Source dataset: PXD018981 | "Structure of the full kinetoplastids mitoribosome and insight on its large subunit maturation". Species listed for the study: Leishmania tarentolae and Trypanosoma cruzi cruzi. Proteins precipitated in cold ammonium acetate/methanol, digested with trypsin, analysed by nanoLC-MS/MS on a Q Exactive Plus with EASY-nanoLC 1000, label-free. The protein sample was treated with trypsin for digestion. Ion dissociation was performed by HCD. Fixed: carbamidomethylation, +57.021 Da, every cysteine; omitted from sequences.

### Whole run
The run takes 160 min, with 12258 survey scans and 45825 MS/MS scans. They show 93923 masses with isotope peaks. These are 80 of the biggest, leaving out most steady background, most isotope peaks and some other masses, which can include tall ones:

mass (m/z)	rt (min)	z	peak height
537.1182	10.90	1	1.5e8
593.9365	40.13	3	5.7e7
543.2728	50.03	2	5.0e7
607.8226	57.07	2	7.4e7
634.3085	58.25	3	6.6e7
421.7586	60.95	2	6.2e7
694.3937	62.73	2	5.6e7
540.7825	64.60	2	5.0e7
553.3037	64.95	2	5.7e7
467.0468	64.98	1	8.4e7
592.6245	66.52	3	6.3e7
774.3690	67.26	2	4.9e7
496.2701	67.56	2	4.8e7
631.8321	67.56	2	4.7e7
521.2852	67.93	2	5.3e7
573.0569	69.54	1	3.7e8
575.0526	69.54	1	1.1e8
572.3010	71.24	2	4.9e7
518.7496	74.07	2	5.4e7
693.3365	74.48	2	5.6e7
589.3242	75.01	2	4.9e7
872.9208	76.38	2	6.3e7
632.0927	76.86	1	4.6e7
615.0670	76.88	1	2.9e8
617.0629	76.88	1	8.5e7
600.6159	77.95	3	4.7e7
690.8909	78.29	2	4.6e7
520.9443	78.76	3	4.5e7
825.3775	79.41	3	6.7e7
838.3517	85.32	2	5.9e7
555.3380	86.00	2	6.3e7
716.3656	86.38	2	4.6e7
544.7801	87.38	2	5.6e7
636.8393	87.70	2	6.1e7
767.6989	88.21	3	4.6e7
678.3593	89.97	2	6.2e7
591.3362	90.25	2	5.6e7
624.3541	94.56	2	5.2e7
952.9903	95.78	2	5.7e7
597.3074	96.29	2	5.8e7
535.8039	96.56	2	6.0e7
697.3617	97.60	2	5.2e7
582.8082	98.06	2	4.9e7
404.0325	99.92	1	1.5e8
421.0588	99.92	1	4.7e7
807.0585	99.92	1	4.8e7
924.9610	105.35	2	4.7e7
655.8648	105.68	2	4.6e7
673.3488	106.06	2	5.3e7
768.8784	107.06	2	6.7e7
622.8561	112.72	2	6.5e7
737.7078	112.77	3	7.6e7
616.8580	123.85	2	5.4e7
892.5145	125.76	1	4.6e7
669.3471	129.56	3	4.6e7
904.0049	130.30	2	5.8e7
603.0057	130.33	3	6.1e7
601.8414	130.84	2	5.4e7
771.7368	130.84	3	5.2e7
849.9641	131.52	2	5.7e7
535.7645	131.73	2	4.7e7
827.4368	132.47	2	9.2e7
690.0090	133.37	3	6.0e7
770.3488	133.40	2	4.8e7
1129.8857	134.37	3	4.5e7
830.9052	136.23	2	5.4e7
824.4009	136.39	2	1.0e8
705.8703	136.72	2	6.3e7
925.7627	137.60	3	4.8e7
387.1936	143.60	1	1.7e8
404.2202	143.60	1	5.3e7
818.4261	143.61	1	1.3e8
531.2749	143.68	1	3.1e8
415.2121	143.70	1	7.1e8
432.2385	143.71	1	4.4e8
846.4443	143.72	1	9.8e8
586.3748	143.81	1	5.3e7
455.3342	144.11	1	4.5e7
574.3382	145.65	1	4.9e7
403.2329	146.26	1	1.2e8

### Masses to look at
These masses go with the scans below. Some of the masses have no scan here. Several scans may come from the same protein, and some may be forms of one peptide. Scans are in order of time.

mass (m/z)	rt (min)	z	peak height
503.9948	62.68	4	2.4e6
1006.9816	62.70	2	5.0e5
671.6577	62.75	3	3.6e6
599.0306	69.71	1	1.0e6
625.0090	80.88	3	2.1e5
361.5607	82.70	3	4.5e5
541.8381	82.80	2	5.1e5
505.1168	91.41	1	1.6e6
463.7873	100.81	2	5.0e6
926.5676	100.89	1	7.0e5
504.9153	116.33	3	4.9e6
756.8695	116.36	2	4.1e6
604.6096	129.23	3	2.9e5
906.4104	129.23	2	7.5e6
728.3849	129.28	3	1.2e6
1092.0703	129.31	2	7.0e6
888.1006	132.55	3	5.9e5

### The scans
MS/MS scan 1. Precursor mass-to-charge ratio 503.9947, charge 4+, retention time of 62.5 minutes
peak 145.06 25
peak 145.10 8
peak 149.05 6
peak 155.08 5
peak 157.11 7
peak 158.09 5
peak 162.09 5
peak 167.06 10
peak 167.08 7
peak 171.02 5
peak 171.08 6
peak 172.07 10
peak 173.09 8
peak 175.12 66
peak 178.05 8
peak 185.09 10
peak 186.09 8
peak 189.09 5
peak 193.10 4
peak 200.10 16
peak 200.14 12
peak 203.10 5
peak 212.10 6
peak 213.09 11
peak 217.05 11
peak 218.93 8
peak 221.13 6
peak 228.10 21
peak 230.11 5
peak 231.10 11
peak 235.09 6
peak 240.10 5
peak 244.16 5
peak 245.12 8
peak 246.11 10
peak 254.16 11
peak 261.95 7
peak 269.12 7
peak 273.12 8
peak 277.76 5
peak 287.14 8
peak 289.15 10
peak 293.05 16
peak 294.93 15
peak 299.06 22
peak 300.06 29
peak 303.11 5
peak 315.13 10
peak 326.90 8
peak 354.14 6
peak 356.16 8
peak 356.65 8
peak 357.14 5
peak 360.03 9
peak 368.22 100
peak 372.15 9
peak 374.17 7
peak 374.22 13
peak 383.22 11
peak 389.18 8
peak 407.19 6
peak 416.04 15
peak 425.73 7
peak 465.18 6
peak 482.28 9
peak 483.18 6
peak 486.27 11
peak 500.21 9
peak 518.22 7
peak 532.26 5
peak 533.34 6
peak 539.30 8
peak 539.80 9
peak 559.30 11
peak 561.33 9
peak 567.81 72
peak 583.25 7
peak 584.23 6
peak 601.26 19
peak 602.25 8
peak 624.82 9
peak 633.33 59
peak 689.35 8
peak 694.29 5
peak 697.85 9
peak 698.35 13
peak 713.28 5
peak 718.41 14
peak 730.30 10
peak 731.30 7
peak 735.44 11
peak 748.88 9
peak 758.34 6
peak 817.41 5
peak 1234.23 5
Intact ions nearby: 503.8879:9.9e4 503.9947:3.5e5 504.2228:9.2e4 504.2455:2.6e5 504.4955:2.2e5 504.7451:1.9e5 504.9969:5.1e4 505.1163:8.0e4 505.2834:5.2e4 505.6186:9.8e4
Putative peptide: SGTSGQTEMGNLDPVRAHR
Estimated probability: 99%
Other possibilities: n/a
From: G domain-containing protein (LtaPh_3551800, A0A640KTU8)
Peaks accounted for: b2 at 145.06; y1-H2O at 157.11; y1-NH3 at 158.09; int(TS-H2O) at 171.08; int(GN) at 172.07; y1 at 175.12; int(DP-CO) at 185.09; int(GQ) at 186.09; int(TS) at 189.09; int(TE-CO) at 203.10; int(QT-H2O) at 212.10; int(DP) at 213.09; b3-H2O at 228.10; int(QT) at 230.11; int(TE) at 231.10; b3 at 246.11; int(GQT-H2O) at 269.12; int(SGQ) at 273.12; int(GQT) at 287.14; b4-H2O at 315.13; y6^2 at 368.22; b5-H2O at 372.15; y3 at 383.22; y7^2 at 425.73; y8^2 at 482.28; b6-H2O at 500.21; b6 at 518.22; y9^2 at 539.30; y9^2 isotope at 539.80; y10-NH3^2 at 559.30; int(PVRAH) at 561.33; y10^2 at 567.81; b7-H2O at 601.26; y11-NH3^2 at 624.82; y11^2 at 633.33; y12^2 at 697.85; y12^2 isotope at 698.35; y6-NH3 at 718.41; b8-H2O at 730.30; y6 at 735.44

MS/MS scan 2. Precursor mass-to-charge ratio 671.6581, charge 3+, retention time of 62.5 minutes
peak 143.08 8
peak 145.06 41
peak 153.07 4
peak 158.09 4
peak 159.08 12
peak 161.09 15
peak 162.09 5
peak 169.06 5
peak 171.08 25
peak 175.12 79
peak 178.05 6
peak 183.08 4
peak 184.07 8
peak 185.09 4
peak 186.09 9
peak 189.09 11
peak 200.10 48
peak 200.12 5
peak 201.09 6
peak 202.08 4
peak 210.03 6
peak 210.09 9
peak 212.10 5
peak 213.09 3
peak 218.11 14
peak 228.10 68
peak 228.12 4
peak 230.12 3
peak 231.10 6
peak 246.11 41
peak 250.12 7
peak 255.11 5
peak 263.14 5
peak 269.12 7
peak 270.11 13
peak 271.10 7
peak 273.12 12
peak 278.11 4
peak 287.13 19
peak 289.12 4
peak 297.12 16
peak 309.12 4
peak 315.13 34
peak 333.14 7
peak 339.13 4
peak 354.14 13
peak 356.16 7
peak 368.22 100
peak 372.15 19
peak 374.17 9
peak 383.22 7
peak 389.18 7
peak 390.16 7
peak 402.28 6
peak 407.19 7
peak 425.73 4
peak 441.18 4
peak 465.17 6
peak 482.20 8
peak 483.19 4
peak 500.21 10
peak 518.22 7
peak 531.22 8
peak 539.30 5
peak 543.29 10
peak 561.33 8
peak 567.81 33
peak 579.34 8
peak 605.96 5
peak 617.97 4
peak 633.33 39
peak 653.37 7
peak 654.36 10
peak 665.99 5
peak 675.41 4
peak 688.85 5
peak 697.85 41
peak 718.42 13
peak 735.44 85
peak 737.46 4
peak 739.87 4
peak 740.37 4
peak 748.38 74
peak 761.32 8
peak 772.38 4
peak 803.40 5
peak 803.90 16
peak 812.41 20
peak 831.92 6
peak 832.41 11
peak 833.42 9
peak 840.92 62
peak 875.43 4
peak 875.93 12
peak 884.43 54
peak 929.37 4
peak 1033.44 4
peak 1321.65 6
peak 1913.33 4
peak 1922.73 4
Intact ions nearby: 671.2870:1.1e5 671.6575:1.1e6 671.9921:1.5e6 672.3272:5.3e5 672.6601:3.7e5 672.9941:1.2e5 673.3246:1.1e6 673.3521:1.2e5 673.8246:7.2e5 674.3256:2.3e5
Same neutral mass as scan 1, at another charge and at about the same time. The peaks in common include scan 1's y3, y6, y6^2, y7^2, y9^2, y10^2, y11^2 and y12^2.
Putative peptide: SGTSGQTEMGNLDPVRAHR
Estimated probability: 99%
Other possibilities: n/a
From: G domain-containing protein (LtaPh_3551800, A0A640KTU8)
Peaks accounted for: b2 at 145.06; y1-NH3 at 158.09; int(GT) at 159.08; int(TS-CO) at 161.09; int(TS-H2O) at 171.08; y1 at 175.12; int(DP-CO) at 185.09; int(GQ) at 186.09; int(TS) at 189.09; int(QT-H2O) at 212.10; int(DP) at 213.09; a3 at 218.11; b3-H2O at 228.10; int(QT) at 230.12; int(TE) at 231.10; b3 at 246.11; int(SGQ-H2O) at 255.11; int(GQT-H2O) at 269.12; int(SGQ) at 273.12; int(GQT) at 287.13; b4-H2O at 315.13; b4 at 333.14; y6^2 at 368.22; b5-H2O at 372.15; int(TSGQ) at 374.17; y3 at 383.22; b5 at 390.16; y7^2 at 425.73; b6-H2O at 500.21; b6 at 518.22; y9^2 at 539.30; int(PVRAH) at 561.33; y10^2 at 567.81; y11^2 at 633.33; y12-H2O^2 at 688.85; y12^2 at 697.85; y6-NH3 at 718.42; y6 at 735.44; y13^2 at 748.38; y14-H2O^2 at 803.40; y14-NH3^2 at 803.90; y14^2 at 812.41; y15-H2O^2 at 831.92; y15-NH3^2 at 832.41; y15^2 at 840.92; y16-H2O^2 at 875.43; y16-NH3^2 at 875.93; y16^2 at 884.43

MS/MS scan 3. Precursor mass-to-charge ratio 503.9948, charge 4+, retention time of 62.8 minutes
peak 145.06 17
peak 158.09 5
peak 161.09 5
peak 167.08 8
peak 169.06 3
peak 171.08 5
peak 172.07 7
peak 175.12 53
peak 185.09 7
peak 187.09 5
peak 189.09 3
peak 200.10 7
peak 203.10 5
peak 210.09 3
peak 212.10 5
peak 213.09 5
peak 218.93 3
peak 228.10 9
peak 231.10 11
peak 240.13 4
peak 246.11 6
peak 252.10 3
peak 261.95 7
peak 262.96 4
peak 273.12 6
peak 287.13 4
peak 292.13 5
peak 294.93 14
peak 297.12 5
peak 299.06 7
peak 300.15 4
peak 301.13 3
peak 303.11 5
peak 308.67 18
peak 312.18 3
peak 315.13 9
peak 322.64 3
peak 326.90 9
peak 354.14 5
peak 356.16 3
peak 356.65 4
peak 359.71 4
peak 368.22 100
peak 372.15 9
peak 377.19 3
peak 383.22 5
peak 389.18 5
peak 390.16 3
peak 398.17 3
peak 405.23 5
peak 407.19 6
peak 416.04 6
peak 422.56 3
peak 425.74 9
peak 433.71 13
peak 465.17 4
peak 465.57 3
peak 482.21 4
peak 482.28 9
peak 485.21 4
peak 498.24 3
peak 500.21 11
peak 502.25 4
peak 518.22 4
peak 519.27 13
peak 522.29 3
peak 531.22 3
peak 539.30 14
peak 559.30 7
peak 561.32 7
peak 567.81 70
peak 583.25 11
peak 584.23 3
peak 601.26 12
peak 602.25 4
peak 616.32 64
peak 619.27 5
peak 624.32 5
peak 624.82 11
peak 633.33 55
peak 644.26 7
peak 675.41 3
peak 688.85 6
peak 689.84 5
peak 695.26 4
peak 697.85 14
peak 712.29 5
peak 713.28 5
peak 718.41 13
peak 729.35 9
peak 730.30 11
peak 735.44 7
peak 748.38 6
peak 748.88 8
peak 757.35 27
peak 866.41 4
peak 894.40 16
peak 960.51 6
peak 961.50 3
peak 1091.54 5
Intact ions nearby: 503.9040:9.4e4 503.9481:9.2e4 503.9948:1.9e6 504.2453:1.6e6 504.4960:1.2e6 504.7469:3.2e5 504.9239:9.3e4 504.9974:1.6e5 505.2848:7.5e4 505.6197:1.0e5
Same precursor as scan 1 and at about the same time. Shared peaks include that scan's y6, y6^2, y7^2, y8^2, y9^2, y10^2, y11^2 and y12^2.
Putative peptide: SGTSGQTEMGNLDPVRAHR
Estimated probability: 99%
Other possibilities: n/a
From: G domain-containing protein (LtaPh_3551800, A0A640KTU8)
Peaks accounted for: b2 at 145.06; y1-NH3 at 158.09; int(TS-CO) at 161.09; int(TS-H2O) at 171.08; int(GN) at 172.07; y1 at 175.12; int(DP-CO) at 185.09; int(TS) at 189.09; int(TE-CO) at 203.10; int(DP) at 213.09; b3-H2O at 228.10; int(TE) at 231.10; b3 at 246.11; int(SGQ) at 273.12; int(GQT) at 287.13; int(MGN) at 303.11; y2 at 312.18; b4-H2O at 315.13; y6-NH3^2 at 359.71; y6^2 at 368.22; b5-H2O at 372.15; y3 at 383.22; b5 at 390.16; y11^3 at 422.56; y7^2 at 425.74; y12^3 at 465.57; y8^2 at 482.28; b6-H2O at 500.21; b6 at 518.22; y4-NH3 at 522.29; y9^2 at 539.30; y10-NH3^2 at 559.30; int(PVRAH) at 561.32; y10^2 at 567.81; b7-H2O at 601.26; b7 at 619.27; y11-NH3^2 at 624.82; y11^2 at 633.33; y12-H2O^2 at 688.85; y12^2 at 697.85; y6-NH3 at 718.41; b8-H2O at 730.30; y6 at 735.44; y13^2 at 748.38; y13^2 isotope at 748.88

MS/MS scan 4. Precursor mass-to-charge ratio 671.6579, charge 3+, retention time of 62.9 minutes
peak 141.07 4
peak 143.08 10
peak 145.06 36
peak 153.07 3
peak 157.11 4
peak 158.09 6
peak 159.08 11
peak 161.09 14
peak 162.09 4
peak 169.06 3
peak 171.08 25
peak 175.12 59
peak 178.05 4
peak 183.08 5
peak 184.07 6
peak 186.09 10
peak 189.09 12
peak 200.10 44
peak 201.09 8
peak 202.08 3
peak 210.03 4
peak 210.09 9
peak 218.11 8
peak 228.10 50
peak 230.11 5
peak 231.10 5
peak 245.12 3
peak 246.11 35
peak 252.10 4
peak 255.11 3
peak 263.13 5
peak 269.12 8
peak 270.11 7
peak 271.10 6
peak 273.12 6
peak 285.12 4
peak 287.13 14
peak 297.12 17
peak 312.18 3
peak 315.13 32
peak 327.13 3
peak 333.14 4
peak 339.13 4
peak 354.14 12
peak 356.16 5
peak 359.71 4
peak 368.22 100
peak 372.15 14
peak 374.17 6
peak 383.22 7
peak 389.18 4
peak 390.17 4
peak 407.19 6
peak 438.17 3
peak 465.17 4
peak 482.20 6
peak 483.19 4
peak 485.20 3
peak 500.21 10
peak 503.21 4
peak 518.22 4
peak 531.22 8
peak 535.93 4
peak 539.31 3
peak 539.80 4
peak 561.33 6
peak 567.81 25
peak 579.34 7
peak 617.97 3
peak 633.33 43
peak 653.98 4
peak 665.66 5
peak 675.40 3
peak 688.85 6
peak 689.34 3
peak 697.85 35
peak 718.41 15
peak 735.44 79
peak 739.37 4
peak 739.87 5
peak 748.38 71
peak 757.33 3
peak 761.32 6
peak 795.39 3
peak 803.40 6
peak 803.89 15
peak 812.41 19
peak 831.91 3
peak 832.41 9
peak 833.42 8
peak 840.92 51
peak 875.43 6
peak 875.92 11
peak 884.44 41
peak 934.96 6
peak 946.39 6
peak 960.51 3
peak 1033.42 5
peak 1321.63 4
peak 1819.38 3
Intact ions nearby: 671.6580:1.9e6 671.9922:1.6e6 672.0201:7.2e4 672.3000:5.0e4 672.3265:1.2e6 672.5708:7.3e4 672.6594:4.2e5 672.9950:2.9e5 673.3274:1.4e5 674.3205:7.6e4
The same precursor as scan 2 and at about the same time. The peaks in common include scan 2's y6^2, y10^2, y11^2, y12^2, y13^2, y14^2, y15^2 and y16^2.
Putative peptide: SGTSGQTEMGNLDPVRAHR
Estimated probability: 99%
Other possibilities: n/a
From: G domain-containing protein (LtaPh_3551800, A0A640KTU8)
Peaks accounted for: int(GT-H2O) at 141.07; b2 at 145.06; y1-H2O at 157.11; y1-NH3 at 158.09; int(GT) at 159.08; int(TS-CO) at 161.09; int(TS-H2O) at 171.08; y1 at 175.12; int(GQ) at 186.09; int(TS) at 189.09; a3 at 218.11; b3-H2O at 228.10; int(QT) at 230.11; int(TE) at 231.10; b3 at 246.11; int(SGQ-H2O) at 255.11; int(GQT-H2O) at 269.12; int(SGQ) at 273.12; int(GQT) at 287.13; y2 at 312.18; b4-H2O at 315.13; b4 at 333.14; y6-NH3^2 at 359.71; y6^2 at 368.22; b5-H2O at 372.15; int(TSGQ) at 374.17; y3 at 383.22; b5 at 390.17; b6-H2O at 500.21; b6 at 518.22; int(PVRAH) at 561.33; y10^2 at 567.81; y11^2 at 633.33; p-H2O^3 at 665.66; y12-H2O^2 at 688.85; y12-NH3^2 at 689.34; y12^2 at 697.85; y6-NH3 at 718.41; y6 at 735.44; y13-H2O^2 at 739.37; y13-NH3^2 at 739.87; y13^2 at 748.38; y14-H2O^2 at 803.40; y14-NH3^2 at 803.89; y14^2 at 812.41; y15-H2O^2 at 831.91; y15-NH3^2 at 832.41; y15^2 at 840.92; y16-H2O^2 at 875.43; y16-NH3^2 at 875.92; y16^2 at 884.44; y17^2 at 934.96

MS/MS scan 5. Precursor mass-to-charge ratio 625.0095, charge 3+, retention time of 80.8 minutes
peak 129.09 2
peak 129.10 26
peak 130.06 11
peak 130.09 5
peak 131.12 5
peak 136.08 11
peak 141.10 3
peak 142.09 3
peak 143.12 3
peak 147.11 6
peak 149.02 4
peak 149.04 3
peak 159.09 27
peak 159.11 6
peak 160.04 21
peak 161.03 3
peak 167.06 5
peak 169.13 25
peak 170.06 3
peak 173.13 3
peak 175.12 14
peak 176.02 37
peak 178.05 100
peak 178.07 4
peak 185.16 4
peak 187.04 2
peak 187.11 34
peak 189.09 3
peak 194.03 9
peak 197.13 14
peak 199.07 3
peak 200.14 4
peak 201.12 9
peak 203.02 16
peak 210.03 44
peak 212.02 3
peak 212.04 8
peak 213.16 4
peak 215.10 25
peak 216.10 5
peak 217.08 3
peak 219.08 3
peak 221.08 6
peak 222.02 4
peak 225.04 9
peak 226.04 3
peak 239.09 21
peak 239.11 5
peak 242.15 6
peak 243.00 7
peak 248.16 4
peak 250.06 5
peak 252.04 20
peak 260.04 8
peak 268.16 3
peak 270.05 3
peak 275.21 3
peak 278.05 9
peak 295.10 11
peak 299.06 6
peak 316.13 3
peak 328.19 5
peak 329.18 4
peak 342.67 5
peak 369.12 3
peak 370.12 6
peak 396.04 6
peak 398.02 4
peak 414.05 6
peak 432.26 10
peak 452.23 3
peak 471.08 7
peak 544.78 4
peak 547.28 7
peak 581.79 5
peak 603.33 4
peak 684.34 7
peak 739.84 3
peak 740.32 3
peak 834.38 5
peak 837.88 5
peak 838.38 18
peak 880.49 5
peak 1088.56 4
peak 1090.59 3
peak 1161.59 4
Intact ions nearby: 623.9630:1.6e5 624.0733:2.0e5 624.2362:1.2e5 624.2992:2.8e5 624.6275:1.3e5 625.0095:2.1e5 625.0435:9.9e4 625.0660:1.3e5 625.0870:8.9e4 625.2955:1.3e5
Putative peptide: DVLQSLKGPLHHDGVTR with an M+1 precursor
Estimated probability: 90%
Other possibilities: n/a
From: G domain-containing protein (LtaPh_3551800, A0A640KTU8)
Peaks accounted for: y1 at 175.12; a2 at 187.11; b2 at 215.10; b3 at 328.19; y6^2 at 342.67; y4 at 432.26; y10^2 at 544.78; y5 at 547.28; y6 at 684.34; y10 at 1088.56

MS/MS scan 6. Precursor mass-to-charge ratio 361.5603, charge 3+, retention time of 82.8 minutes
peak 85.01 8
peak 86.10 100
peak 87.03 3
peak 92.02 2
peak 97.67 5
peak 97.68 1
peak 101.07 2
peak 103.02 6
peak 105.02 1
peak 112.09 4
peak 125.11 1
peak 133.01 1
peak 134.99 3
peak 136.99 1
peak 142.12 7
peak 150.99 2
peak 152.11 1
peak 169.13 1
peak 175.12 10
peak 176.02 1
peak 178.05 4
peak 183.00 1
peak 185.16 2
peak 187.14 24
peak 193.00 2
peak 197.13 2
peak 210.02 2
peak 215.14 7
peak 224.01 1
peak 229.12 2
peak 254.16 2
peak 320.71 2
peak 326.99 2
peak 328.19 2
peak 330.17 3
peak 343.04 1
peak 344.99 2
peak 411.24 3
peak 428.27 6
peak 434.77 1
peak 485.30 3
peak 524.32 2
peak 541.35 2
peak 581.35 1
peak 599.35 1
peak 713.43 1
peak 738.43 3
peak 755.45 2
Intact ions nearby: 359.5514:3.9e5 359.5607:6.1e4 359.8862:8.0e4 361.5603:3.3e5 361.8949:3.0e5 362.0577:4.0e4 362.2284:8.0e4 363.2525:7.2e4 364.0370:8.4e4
Putative peptide: ITLDVLPRR
Estimated probability: 99%
Other possibilities: n/a
From: G domain-containing protein (LtaPh_3551800, A0A640KTU8)
Peaks accounted for: immonium L/I at 86.10; immonium R-NH3 at 112.09; y1 at 175.12; a2 at 187.14; b2-H2O at 197.13; b2 at 215.14; int(LD) at 229.12; int(PR) at 254.16; y5^2 at 320.71; int(LDV) at 328.19; int(TLD) at 330.17; y3-NH3 at 411.24; y3 at 428.27; y7^2 at 434.77; y8^2 at 485.30; y4-NH3 at 524.32; y4 at 541.35; y6-NH3 at 738.43; y6 at 755.45

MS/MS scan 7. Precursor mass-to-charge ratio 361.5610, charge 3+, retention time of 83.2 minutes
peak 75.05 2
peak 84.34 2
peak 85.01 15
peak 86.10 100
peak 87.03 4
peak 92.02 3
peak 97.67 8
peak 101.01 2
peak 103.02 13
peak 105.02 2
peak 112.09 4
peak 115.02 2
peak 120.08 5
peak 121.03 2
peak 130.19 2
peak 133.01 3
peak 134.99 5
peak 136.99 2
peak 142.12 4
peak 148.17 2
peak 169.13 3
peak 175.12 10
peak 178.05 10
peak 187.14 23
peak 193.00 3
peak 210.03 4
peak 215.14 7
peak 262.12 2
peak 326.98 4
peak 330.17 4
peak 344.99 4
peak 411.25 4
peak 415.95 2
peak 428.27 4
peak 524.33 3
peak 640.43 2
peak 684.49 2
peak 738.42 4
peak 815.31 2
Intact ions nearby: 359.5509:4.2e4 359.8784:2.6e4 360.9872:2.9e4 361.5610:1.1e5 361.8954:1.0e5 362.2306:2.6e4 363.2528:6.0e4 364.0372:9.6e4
Same precursor as scan 6 and at about the same time. Shared peaks include that scan's b2, y1 and y3.
Putative peptide: ITLDVLPRR
Estimated probability: 98%
Other possibilities: n/a
From: G domain-containing protein (LtaPh_3551800, A0A640KTU8)
Peaks accounted for: immonium L/I at 86.10; immonium R-NH3 at 112.09; y1 at 175.12; a2 at 187.14; b2 at 215.14; int(TLD) at 330.17; y3-NH3 at 411.25; y3 at 428.27; y4-NH3 at 524.33; y5 at 640.43; y6-NH3 at 738.42

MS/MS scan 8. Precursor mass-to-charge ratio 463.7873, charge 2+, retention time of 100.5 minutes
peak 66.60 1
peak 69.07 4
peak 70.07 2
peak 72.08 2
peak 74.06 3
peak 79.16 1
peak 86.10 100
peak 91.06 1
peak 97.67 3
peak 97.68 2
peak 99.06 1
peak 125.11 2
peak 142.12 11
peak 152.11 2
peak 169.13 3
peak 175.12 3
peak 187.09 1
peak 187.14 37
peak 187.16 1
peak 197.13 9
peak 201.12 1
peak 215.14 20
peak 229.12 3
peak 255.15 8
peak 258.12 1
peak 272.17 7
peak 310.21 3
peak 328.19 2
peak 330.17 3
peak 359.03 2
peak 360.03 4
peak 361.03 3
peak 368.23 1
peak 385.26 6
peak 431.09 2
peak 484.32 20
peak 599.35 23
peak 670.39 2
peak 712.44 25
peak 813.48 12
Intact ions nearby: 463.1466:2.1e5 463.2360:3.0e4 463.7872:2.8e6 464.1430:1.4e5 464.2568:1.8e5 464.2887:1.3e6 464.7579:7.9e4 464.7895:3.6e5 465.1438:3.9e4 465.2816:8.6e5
Compared with scan 6, this peptide measures about 156.10 Da lighter. Shared peaks include that scan's b2 and y1. Moved by the same mass: that scan's y3 to 272.17 (y2 here), y4 to 385.26 (y3 here), y6 to 599.35 (y5 here).
Putative peptide: ITLDVLPR
Estimated probability: 99%
Other possibilities: n/a
From: G domain-containing protein (LtaPh_3551800, A0A640KTU8)
Peaks accounted for: immonium P at 70.07; immonium V at 72.08; immonium T at 74.06; immonium L/I at 86.10; y1 at 175.12; a2 at 187.14; b2-H2O at 197.13; int(LD-CO) at 201.12; b2 at 215.14; int(LD) at 229.12; y2-NH3 at 255.15; y2 at 272.17; b3-H2O at 310.21; int(LDV) at 328.19; int(TLD) at 330.17; y3-NH3 at 368.23; y3 at 385.26; y4 at 484.32; y5 at 599.35; y6 at 712.44; y7 at 813.48

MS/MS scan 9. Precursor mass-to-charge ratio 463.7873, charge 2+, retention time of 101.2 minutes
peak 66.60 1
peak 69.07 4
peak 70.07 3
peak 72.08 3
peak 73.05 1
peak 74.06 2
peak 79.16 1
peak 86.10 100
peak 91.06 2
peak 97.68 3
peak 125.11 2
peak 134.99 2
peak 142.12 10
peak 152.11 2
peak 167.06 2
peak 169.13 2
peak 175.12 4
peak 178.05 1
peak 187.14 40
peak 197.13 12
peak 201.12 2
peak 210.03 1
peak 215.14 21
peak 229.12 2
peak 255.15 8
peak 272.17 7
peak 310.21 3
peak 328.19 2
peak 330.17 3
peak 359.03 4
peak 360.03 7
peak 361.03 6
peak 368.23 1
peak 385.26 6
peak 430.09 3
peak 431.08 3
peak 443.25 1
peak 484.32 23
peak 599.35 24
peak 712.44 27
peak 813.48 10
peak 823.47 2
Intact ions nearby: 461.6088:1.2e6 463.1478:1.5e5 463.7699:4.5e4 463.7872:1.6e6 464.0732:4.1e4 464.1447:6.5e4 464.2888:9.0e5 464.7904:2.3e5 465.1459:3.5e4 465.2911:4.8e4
Same precursor as scan 8. Shared peaks include scan 8's b2, y1, y2, y3, y4, y5, y6 and y7.
Putative peptide: ITLDVLPR
Estimated probability: 99%
Other possibilities: n/a
From: G domain-containing protein (LtaPh_3551800, A0A640KTU8)
Peaks accounted for: immonium P at 70.07; immonium V at 72.08; immonium T at 74.06; immonium L/I at 86.10; y1 at 175.12; a2 at 187.14; b2-H2O at 197.13; int(LD-CO) at 201.12; b2 at 215.14; int(LD) at 229.12; y2-NH3 at 255.15; y2 at 272.17; b3-H2O at 310.21; int(LDV) at 328.19; int(TLD) at 330.17; y3-NH3 at 368.23; y3 at 385.26; b4 at 443.25; y4 at 484.32; y5 at 599.35; y6 at 712.44; y7 at 813.48

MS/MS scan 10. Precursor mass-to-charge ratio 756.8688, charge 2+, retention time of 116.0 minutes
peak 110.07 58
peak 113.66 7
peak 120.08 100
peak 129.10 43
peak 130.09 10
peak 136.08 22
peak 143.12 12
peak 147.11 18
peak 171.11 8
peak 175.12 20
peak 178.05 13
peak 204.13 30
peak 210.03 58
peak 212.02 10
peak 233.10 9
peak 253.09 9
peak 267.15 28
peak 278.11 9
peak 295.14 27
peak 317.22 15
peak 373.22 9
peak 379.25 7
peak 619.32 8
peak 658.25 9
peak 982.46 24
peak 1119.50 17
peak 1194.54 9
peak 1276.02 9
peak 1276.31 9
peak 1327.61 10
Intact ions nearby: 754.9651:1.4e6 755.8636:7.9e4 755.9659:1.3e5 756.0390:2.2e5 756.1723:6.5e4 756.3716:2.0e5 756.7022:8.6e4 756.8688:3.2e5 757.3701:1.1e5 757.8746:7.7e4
Putative peptide: FFVHDFTMGNLGK
Estimated probability: 99%
Other possibilities: n/a
From: G domain-containing protein (LtaPh_3551800, A0A640KTU8)
Peaks accounted for: immonium H at 110.07; immonium F at 120.08; y1-H2O at 129.10; y1-NH3 at 130.09; int(LG-CO) at 143.12; y1 at 147.11; int(LG) at 171.11; y2 at 204.13; int(TM) at 233.10; int(HD) at 253.09; a2 at 267.15; b2 at 295.14; y3 at 317.22; y6 at 619.32; y9 at 982.46

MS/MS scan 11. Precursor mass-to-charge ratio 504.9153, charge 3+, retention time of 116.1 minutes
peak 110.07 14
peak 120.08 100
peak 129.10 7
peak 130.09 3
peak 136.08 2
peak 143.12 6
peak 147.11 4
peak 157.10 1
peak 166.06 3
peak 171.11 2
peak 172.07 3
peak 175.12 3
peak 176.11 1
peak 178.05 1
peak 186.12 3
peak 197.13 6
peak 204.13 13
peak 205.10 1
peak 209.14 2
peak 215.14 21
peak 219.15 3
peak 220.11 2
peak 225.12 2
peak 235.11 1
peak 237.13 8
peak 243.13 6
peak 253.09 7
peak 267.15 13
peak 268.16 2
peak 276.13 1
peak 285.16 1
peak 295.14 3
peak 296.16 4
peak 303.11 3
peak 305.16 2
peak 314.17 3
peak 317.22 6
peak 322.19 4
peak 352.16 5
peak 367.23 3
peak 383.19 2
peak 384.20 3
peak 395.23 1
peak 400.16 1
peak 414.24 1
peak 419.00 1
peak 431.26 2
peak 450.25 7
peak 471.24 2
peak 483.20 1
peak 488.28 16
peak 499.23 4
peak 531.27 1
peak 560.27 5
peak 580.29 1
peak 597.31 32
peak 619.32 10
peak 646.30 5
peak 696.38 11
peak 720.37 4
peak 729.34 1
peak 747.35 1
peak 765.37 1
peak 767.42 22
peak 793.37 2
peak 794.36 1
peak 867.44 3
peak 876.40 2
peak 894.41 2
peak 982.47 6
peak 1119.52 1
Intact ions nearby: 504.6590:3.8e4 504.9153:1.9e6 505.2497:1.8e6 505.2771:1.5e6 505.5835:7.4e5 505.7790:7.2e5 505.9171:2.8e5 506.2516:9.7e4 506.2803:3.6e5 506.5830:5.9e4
The same neutral mass as scan 10, at another charge and at about the same time. Shared peaks include scan 10's b2, y1, y2, y3, y6 and y9.
Putative peptide: FFVHDFTMGNLGK
Estimated probability: 99%
Other possibilities: n/a
From: G domain-containing protein (LtaPh_3551800, A0A640KTU8)
Peaks accounted for: immonium H at 110.07; immonium F at 120.08; y1-H2O at 129.10; y1-NH3 at 130.09; int(LG-CO) at 143.12; y1 at 147.11; int(LG) at 171.11; int(GN) at 172.07; y2-H2O at 186.12; y2 at 204.13; int(VH-CO) at 209.14; int(VH) at 237.13; int(HD) at 253.09; a2 at 267.15; int(GNL) at 285.16; b2 at 295.14; int(MGN) at 303.11; y3 at 317.22; int(VHD) at 352.16; int(FVH) at 384.20; int(HDF) at 400.16; y4-NH3 at 414.24; y4 at 431.26; y5 at 488.28; int(FVHD) at 499.23; b4 at 531.27; y10^2 at 560.27; y6 at 619.32; b5 at 646.30; y7 at 720.37; a6 at 765.37; b6 at 793.37; y8 at 867.44; b7-H2O at 876.40; b7 at 894.41; y9 at 982.47; y10 at 1119.52
Probable second peptide in the scan: ELAVFQFR, charge 2, m/z 505.28; its peaks: y1 at 175.12; b2 at 243.13; b3 at 314.17; y2 at 322.19; y3 at 450.25; y4 at 597.31; y5 at 696.38; y6 at 767.42

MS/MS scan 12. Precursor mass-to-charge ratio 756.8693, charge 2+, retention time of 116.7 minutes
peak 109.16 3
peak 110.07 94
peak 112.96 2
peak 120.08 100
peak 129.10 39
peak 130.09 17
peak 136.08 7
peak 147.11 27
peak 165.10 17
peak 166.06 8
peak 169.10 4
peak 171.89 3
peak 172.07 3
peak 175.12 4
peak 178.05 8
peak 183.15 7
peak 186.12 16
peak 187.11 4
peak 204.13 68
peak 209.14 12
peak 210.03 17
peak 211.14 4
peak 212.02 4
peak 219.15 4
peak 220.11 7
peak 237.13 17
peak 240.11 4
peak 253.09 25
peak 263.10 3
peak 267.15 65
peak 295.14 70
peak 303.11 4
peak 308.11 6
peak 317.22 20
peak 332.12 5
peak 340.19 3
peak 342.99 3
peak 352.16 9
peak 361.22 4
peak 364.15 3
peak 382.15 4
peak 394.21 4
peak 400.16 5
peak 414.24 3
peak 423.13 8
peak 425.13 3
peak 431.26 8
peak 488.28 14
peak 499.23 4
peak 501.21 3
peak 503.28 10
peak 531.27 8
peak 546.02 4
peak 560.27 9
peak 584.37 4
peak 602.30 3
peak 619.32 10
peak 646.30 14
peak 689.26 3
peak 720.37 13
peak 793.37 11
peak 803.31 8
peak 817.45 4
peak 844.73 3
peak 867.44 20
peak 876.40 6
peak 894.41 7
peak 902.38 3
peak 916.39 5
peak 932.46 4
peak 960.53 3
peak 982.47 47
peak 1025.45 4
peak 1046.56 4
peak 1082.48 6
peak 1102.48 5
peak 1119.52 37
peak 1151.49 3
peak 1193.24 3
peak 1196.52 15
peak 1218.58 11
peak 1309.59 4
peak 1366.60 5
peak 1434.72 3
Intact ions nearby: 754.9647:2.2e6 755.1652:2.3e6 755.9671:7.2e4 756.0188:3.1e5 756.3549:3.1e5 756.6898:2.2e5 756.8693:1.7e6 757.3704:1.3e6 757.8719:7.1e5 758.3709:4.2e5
Same neutral mass as scan 11, at another charge. Shared peaks include that scan's y4, y5, y6, y7, y8, y9, y10 and y10^2.
Putative peptide: FFVHDFTMGNLGK
Estimated probability: 99%
Other possibilities: n/a
From: G domain-containing protein (LtaPh_3551800, A0A640KTU8)
Peaks accounted for: immonium H at 110.07; immonium F at 120.08; y1-H2O at 129.10; y1-NH3 at 130.09; y1 at 147.11; int(GN) at 172.07; y2-H2O at 186.12; y2-NH3 at 187.11; y2 at 204.13; int(VH-CO) at 209.14; int(VH) at 237.13; int(HD) at 253.09; int(DF) at 263.10; a2 at 267.15; b2 at 295.14; int(MGN) at 303.11; y3 at 317.22; int(VHD) at 352.16; int(DFT) at 364.15; b3 at 394.21; int(HDF) at 400.16; y4-NH3 at 414.24; y4 at 431.26; y5 at 488.28; int(FVHD) at 499.23; int(HDFT) at 501.21; a4 at 503.28; b4 at 531.27; y10^2 at 560.27; y6-NH3 at 602.30; y6 at 619.32; b5 at 646.30; y7 at 720.37; b6 at 793.37; y8 at 867.44; b7-H2O at 876.40; b7 at 894.41; y9 at 982.47; b8 at 1025.45; b9 at 1082.48; y10 at 1119.52; b10 at 1196.52; y11 at 1218.58; b11 at 1309.59

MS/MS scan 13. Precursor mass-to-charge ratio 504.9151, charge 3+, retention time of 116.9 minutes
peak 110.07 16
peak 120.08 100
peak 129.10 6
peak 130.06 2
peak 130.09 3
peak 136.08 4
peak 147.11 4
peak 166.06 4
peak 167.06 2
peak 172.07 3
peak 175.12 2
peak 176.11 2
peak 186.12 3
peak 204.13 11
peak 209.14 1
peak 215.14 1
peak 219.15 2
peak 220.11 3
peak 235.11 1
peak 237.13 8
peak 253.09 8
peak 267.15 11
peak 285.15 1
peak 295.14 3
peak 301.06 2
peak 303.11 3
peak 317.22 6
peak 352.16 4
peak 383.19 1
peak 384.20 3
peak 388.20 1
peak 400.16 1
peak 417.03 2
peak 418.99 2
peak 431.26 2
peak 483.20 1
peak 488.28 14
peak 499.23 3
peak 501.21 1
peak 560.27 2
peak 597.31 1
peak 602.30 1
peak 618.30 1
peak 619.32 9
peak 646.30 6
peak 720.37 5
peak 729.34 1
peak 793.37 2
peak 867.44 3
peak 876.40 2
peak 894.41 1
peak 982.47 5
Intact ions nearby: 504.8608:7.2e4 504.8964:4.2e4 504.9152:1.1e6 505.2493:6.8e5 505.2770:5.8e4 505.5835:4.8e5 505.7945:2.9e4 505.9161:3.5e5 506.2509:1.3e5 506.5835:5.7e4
The same neutral mass as scan 10, at another charge. Shared peaks include scan 10's b2, y1, y2, y3, y6 and y9.
Putative peptide: FFVHDFTMGNLGK
Estimated probability: 99%
Other possibilities: n/a
From: G domain-containing protein (LtaPh_3551800, A0A640KTU8)
Peaks accounted for: immonium H at 110.07; immonium F at 120.08; y1-H2O at 129.10; y1-NH3 at 130.09; y1 at 147.11; int(GN) at 172.07; y2-H2O at 186.12; y2 at 204.13; int(VH-CO) at 209.14; int(VH) at 237.13; int(HD) at 253.09; a2 at 267.15; int(GNL) at 285.15; b2 at 295.14; int(MGN) at 303.11; y3 at 317.22; int(VHD) at 352.16; int(FVH) at 384.20; int(HDF) at 400.16; y4 at 431.26; y5 at 488.28; int(FVHD) at 499.23; int(HDFT) at 501.21; y10^2 at 560.27; y6-NH3 at 602.30; a5 at 618.30; y6 at 619.32; b5 at 646.30; y7 at 720.37; b6 at 793.37; y8 at 867.44; b7-H2O at 876.40; b7 at 894.41; y9 at 982.47

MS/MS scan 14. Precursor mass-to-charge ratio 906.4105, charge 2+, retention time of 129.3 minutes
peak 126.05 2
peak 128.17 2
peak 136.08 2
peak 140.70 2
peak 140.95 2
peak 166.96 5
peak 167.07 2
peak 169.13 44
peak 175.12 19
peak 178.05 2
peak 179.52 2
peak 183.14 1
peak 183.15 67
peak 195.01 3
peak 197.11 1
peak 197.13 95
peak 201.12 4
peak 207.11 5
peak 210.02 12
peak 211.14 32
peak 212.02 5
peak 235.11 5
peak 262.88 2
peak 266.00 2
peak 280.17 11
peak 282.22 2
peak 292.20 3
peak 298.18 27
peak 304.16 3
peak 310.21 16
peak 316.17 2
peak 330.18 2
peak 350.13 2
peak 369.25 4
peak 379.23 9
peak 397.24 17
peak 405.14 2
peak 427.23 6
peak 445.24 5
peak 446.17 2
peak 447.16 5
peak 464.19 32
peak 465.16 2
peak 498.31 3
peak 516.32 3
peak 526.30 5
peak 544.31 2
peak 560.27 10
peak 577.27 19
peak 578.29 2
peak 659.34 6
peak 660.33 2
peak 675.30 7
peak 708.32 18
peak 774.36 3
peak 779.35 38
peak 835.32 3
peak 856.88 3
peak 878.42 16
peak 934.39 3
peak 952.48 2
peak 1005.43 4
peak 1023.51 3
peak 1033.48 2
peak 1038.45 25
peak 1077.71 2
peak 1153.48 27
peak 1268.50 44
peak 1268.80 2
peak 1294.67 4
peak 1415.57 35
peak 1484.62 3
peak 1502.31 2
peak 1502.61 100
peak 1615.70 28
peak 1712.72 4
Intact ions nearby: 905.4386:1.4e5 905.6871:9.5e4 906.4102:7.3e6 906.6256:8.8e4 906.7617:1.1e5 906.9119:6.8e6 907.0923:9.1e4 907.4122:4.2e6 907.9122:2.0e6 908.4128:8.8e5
Putative peptide: VPISFDDCVAMICER
Estimated probability: 99%
Other possibilities: n/a
From: G domain-containing protein (LtaPh_3551800, A0A640KTU8)
Peaks accounted for: a2 at 169.13; y1 at 175.12; int(PI-CO) at 183.15; b2 at 197.13; int(IS) at 201.12; int(SF-CO) at 207.11; int(PI) at 211.14; int(SF) at 235.11; int(PIS-H2O) at 280.17; a3 at 282.22; b3-H2O at 292.20; int(PIS) at 298.18; y2 at 304.16; b3 at 310.21; int(AMI) at 316.17; int(SFD) at 350.13; a4 at 369.25; b4-H2O at 379.23; b4 at 397.24; int(PISF) at 445.24; y3-NH3 at 447.16; y3 at 464.19; int(SFDD) at 465.16; a5 at 516.32; b5-H2O at 526.30; b5 at 544.31; int(PISFD) at 560.27; y4 at 577.27; b6 at 659.34; int(PISFDD) at 675.30; y5 at 708.32; y6 at 779.35; y14^2 at 856.88; y7 at 878.42; b8 at 934.39; y8 at 1038.45; y9 at 1153.48; y10 at 1268.50; y11 at 1415.57; y12 at 1502.61; y13 at 1615.70

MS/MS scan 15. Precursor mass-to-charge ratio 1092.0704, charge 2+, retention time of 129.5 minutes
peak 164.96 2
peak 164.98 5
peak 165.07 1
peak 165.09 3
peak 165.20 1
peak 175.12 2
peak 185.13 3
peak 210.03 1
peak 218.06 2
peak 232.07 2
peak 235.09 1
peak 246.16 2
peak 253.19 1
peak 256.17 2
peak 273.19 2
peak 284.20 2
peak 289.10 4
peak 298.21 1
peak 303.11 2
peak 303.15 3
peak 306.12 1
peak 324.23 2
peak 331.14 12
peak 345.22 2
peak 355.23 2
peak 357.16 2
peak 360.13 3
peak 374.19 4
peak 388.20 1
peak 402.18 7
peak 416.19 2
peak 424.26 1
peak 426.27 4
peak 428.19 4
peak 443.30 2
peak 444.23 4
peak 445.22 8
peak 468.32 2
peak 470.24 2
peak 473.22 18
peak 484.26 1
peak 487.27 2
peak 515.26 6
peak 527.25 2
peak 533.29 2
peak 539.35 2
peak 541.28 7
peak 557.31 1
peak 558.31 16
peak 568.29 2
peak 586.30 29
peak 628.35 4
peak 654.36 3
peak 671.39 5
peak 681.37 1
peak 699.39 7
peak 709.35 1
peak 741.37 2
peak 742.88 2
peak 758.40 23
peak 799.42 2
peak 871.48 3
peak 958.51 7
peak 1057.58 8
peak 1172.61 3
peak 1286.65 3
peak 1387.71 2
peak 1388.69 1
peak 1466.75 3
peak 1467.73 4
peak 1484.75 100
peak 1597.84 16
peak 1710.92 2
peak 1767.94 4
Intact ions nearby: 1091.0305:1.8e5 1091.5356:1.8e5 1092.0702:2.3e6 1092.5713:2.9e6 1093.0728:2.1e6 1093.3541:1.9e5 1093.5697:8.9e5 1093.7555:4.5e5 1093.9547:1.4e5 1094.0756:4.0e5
Putative peptide: LAACGIIPTNDVSLPQGMVAR
Estimated probability: 99%
Other possibilities: n/a
From: G domain-containing protein (LtaPh_3551800, A0A640KTU8)
Peaks accounted for: y1 at 175.12; b2 at 185.13; int(CG) at 218.06; int(AC) at 232.07; y2 at 246.16; b3 at 256.17; int(GII) at 284.20; int(ACG) at 289.10; int(AAC) at 303.11; int(IIP) at 324.23; int(CGI) at 331.14; y3 at 345.22; int(AACG) at 360.13; int(ACGI) at 402.18; int(CGII) at 444.23; a5 at 445.22; b5 at 473.22; int(PTNDV) at 527.25; y5 at 533.29; a6 at 558.31; b6-H2O at 568.29; b6 at 586.30; a7 at 671.39; b7-H2O at 681.37; b7 at 699.39; y7-NH3 at 741.37; y14^2 at 742.88; y7 at 758.40; y15^2 at 799.42; y8 at 871.48; y9 at 958.51; y10 at 1057.58; y11 at 1172.61; y12 at 1286.65; y13 at 1387.71; y14-H2O at 1466.75; y14-NH3 at 1467.73; y14 at 1484.75; y15 at 1597.84; y16 at 1710.92; y17 at 1767.94

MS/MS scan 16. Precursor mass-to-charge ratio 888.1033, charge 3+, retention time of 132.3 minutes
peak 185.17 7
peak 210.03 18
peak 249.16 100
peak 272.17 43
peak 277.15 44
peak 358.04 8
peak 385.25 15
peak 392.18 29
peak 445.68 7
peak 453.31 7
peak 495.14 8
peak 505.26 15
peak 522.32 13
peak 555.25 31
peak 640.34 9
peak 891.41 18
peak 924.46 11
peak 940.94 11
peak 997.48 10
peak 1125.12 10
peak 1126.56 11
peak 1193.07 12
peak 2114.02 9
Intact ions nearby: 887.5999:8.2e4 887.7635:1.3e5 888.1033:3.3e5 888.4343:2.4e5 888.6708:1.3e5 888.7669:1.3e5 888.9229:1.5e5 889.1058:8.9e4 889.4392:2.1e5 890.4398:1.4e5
Putative peptide: YIYDILVASGSSEHMAECLHLPR with an M+1 precursor
Estimated probability: 90%
Other possibilities: n/a
From: G domain-containing protein (LtaPh_3551800, A0A640KTU8)
Peaks accounted for: a2 at 249.16; y2 at 272.17; b2 at 277.15; y3 at 385.25; int(IYD) at 392.18; int(IYDI) at 505.26; y4 at 522.32; b4 at 555.25; y16^2 at 891.41; y7 at 924.46; y17^2 at 940.94; y18^2 at 997.48; y9 at 1126.56; y21^2 at 1193.07

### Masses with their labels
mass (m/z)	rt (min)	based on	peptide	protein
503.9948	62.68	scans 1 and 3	SGTSGQTEMGNLDPVRAHR	G domain-containing protein (A0A640KTU8)
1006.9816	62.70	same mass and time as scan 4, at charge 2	SGTSGQTEMGNLDPVRAHR	G domain-containing protein (A0A640KTU8)
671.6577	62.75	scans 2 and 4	SGTSGQTEMGNLDPVRAHR	G domain-containing protein (A0A640KTU8)
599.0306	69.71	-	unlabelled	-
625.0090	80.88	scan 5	DVLQSLKGPLHHDGVTR with an M+1 precursor	G domain-containing protein (A0A640KTU8)
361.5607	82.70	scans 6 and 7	ITLDVLPRR	G domain-containing protein (A0A640KTU8)
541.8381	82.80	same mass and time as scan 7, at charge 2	ITLDVLPRR	G domain-containing protein (A0A640KTU8)
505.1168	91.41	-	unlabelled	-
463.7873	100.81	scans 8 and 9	ITLDVLPR	G domain-containing protein (A0A640KTU8)
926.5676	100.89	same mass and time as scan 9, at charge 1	ITLDVLPR	G domain-containing protein (A0A640KTU8)
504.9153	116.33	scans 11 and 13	FFVHDFTMGNLGK	G domain-containing protein (A0A640KTU8)
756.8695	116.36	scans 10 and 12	FFVHDFTMGNLGK	G domain-containing protein (A0A640KTU8)
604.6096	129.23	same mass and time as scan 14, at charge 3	VPISFDDCVAMICER	G domain-containing protein (A0A640KTU8)
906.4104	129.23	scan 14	VPISFDDCVAMICER	G domain-containing protein (A0A640KTU8)
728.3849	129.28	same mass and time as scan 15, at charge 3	LAACGIIPTNDVSLPQGMVAR	G domain-containing protein (A0A640KTU8)
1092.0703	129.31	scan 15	LAACGIIPTNDVSLPQGMVAR	G domain-containing protein (A0A640KTU8)
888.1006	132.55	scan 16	YIYDILVASGSSEHMAECLHLPR with an M+1 precursor	G domain-containing protein (A0A640KTU8)

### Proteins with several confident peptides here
- Scans 1, 2, 3, 4, 5, 6, 7, 8, 9, 10, 11, 12, 13, 14, 15 and 16: 8 peptides of G domain-containing protein (LtaPh_3551800, A0A640KTU8). These scans cover residues 248-347 and 402-418 of its 464 residues.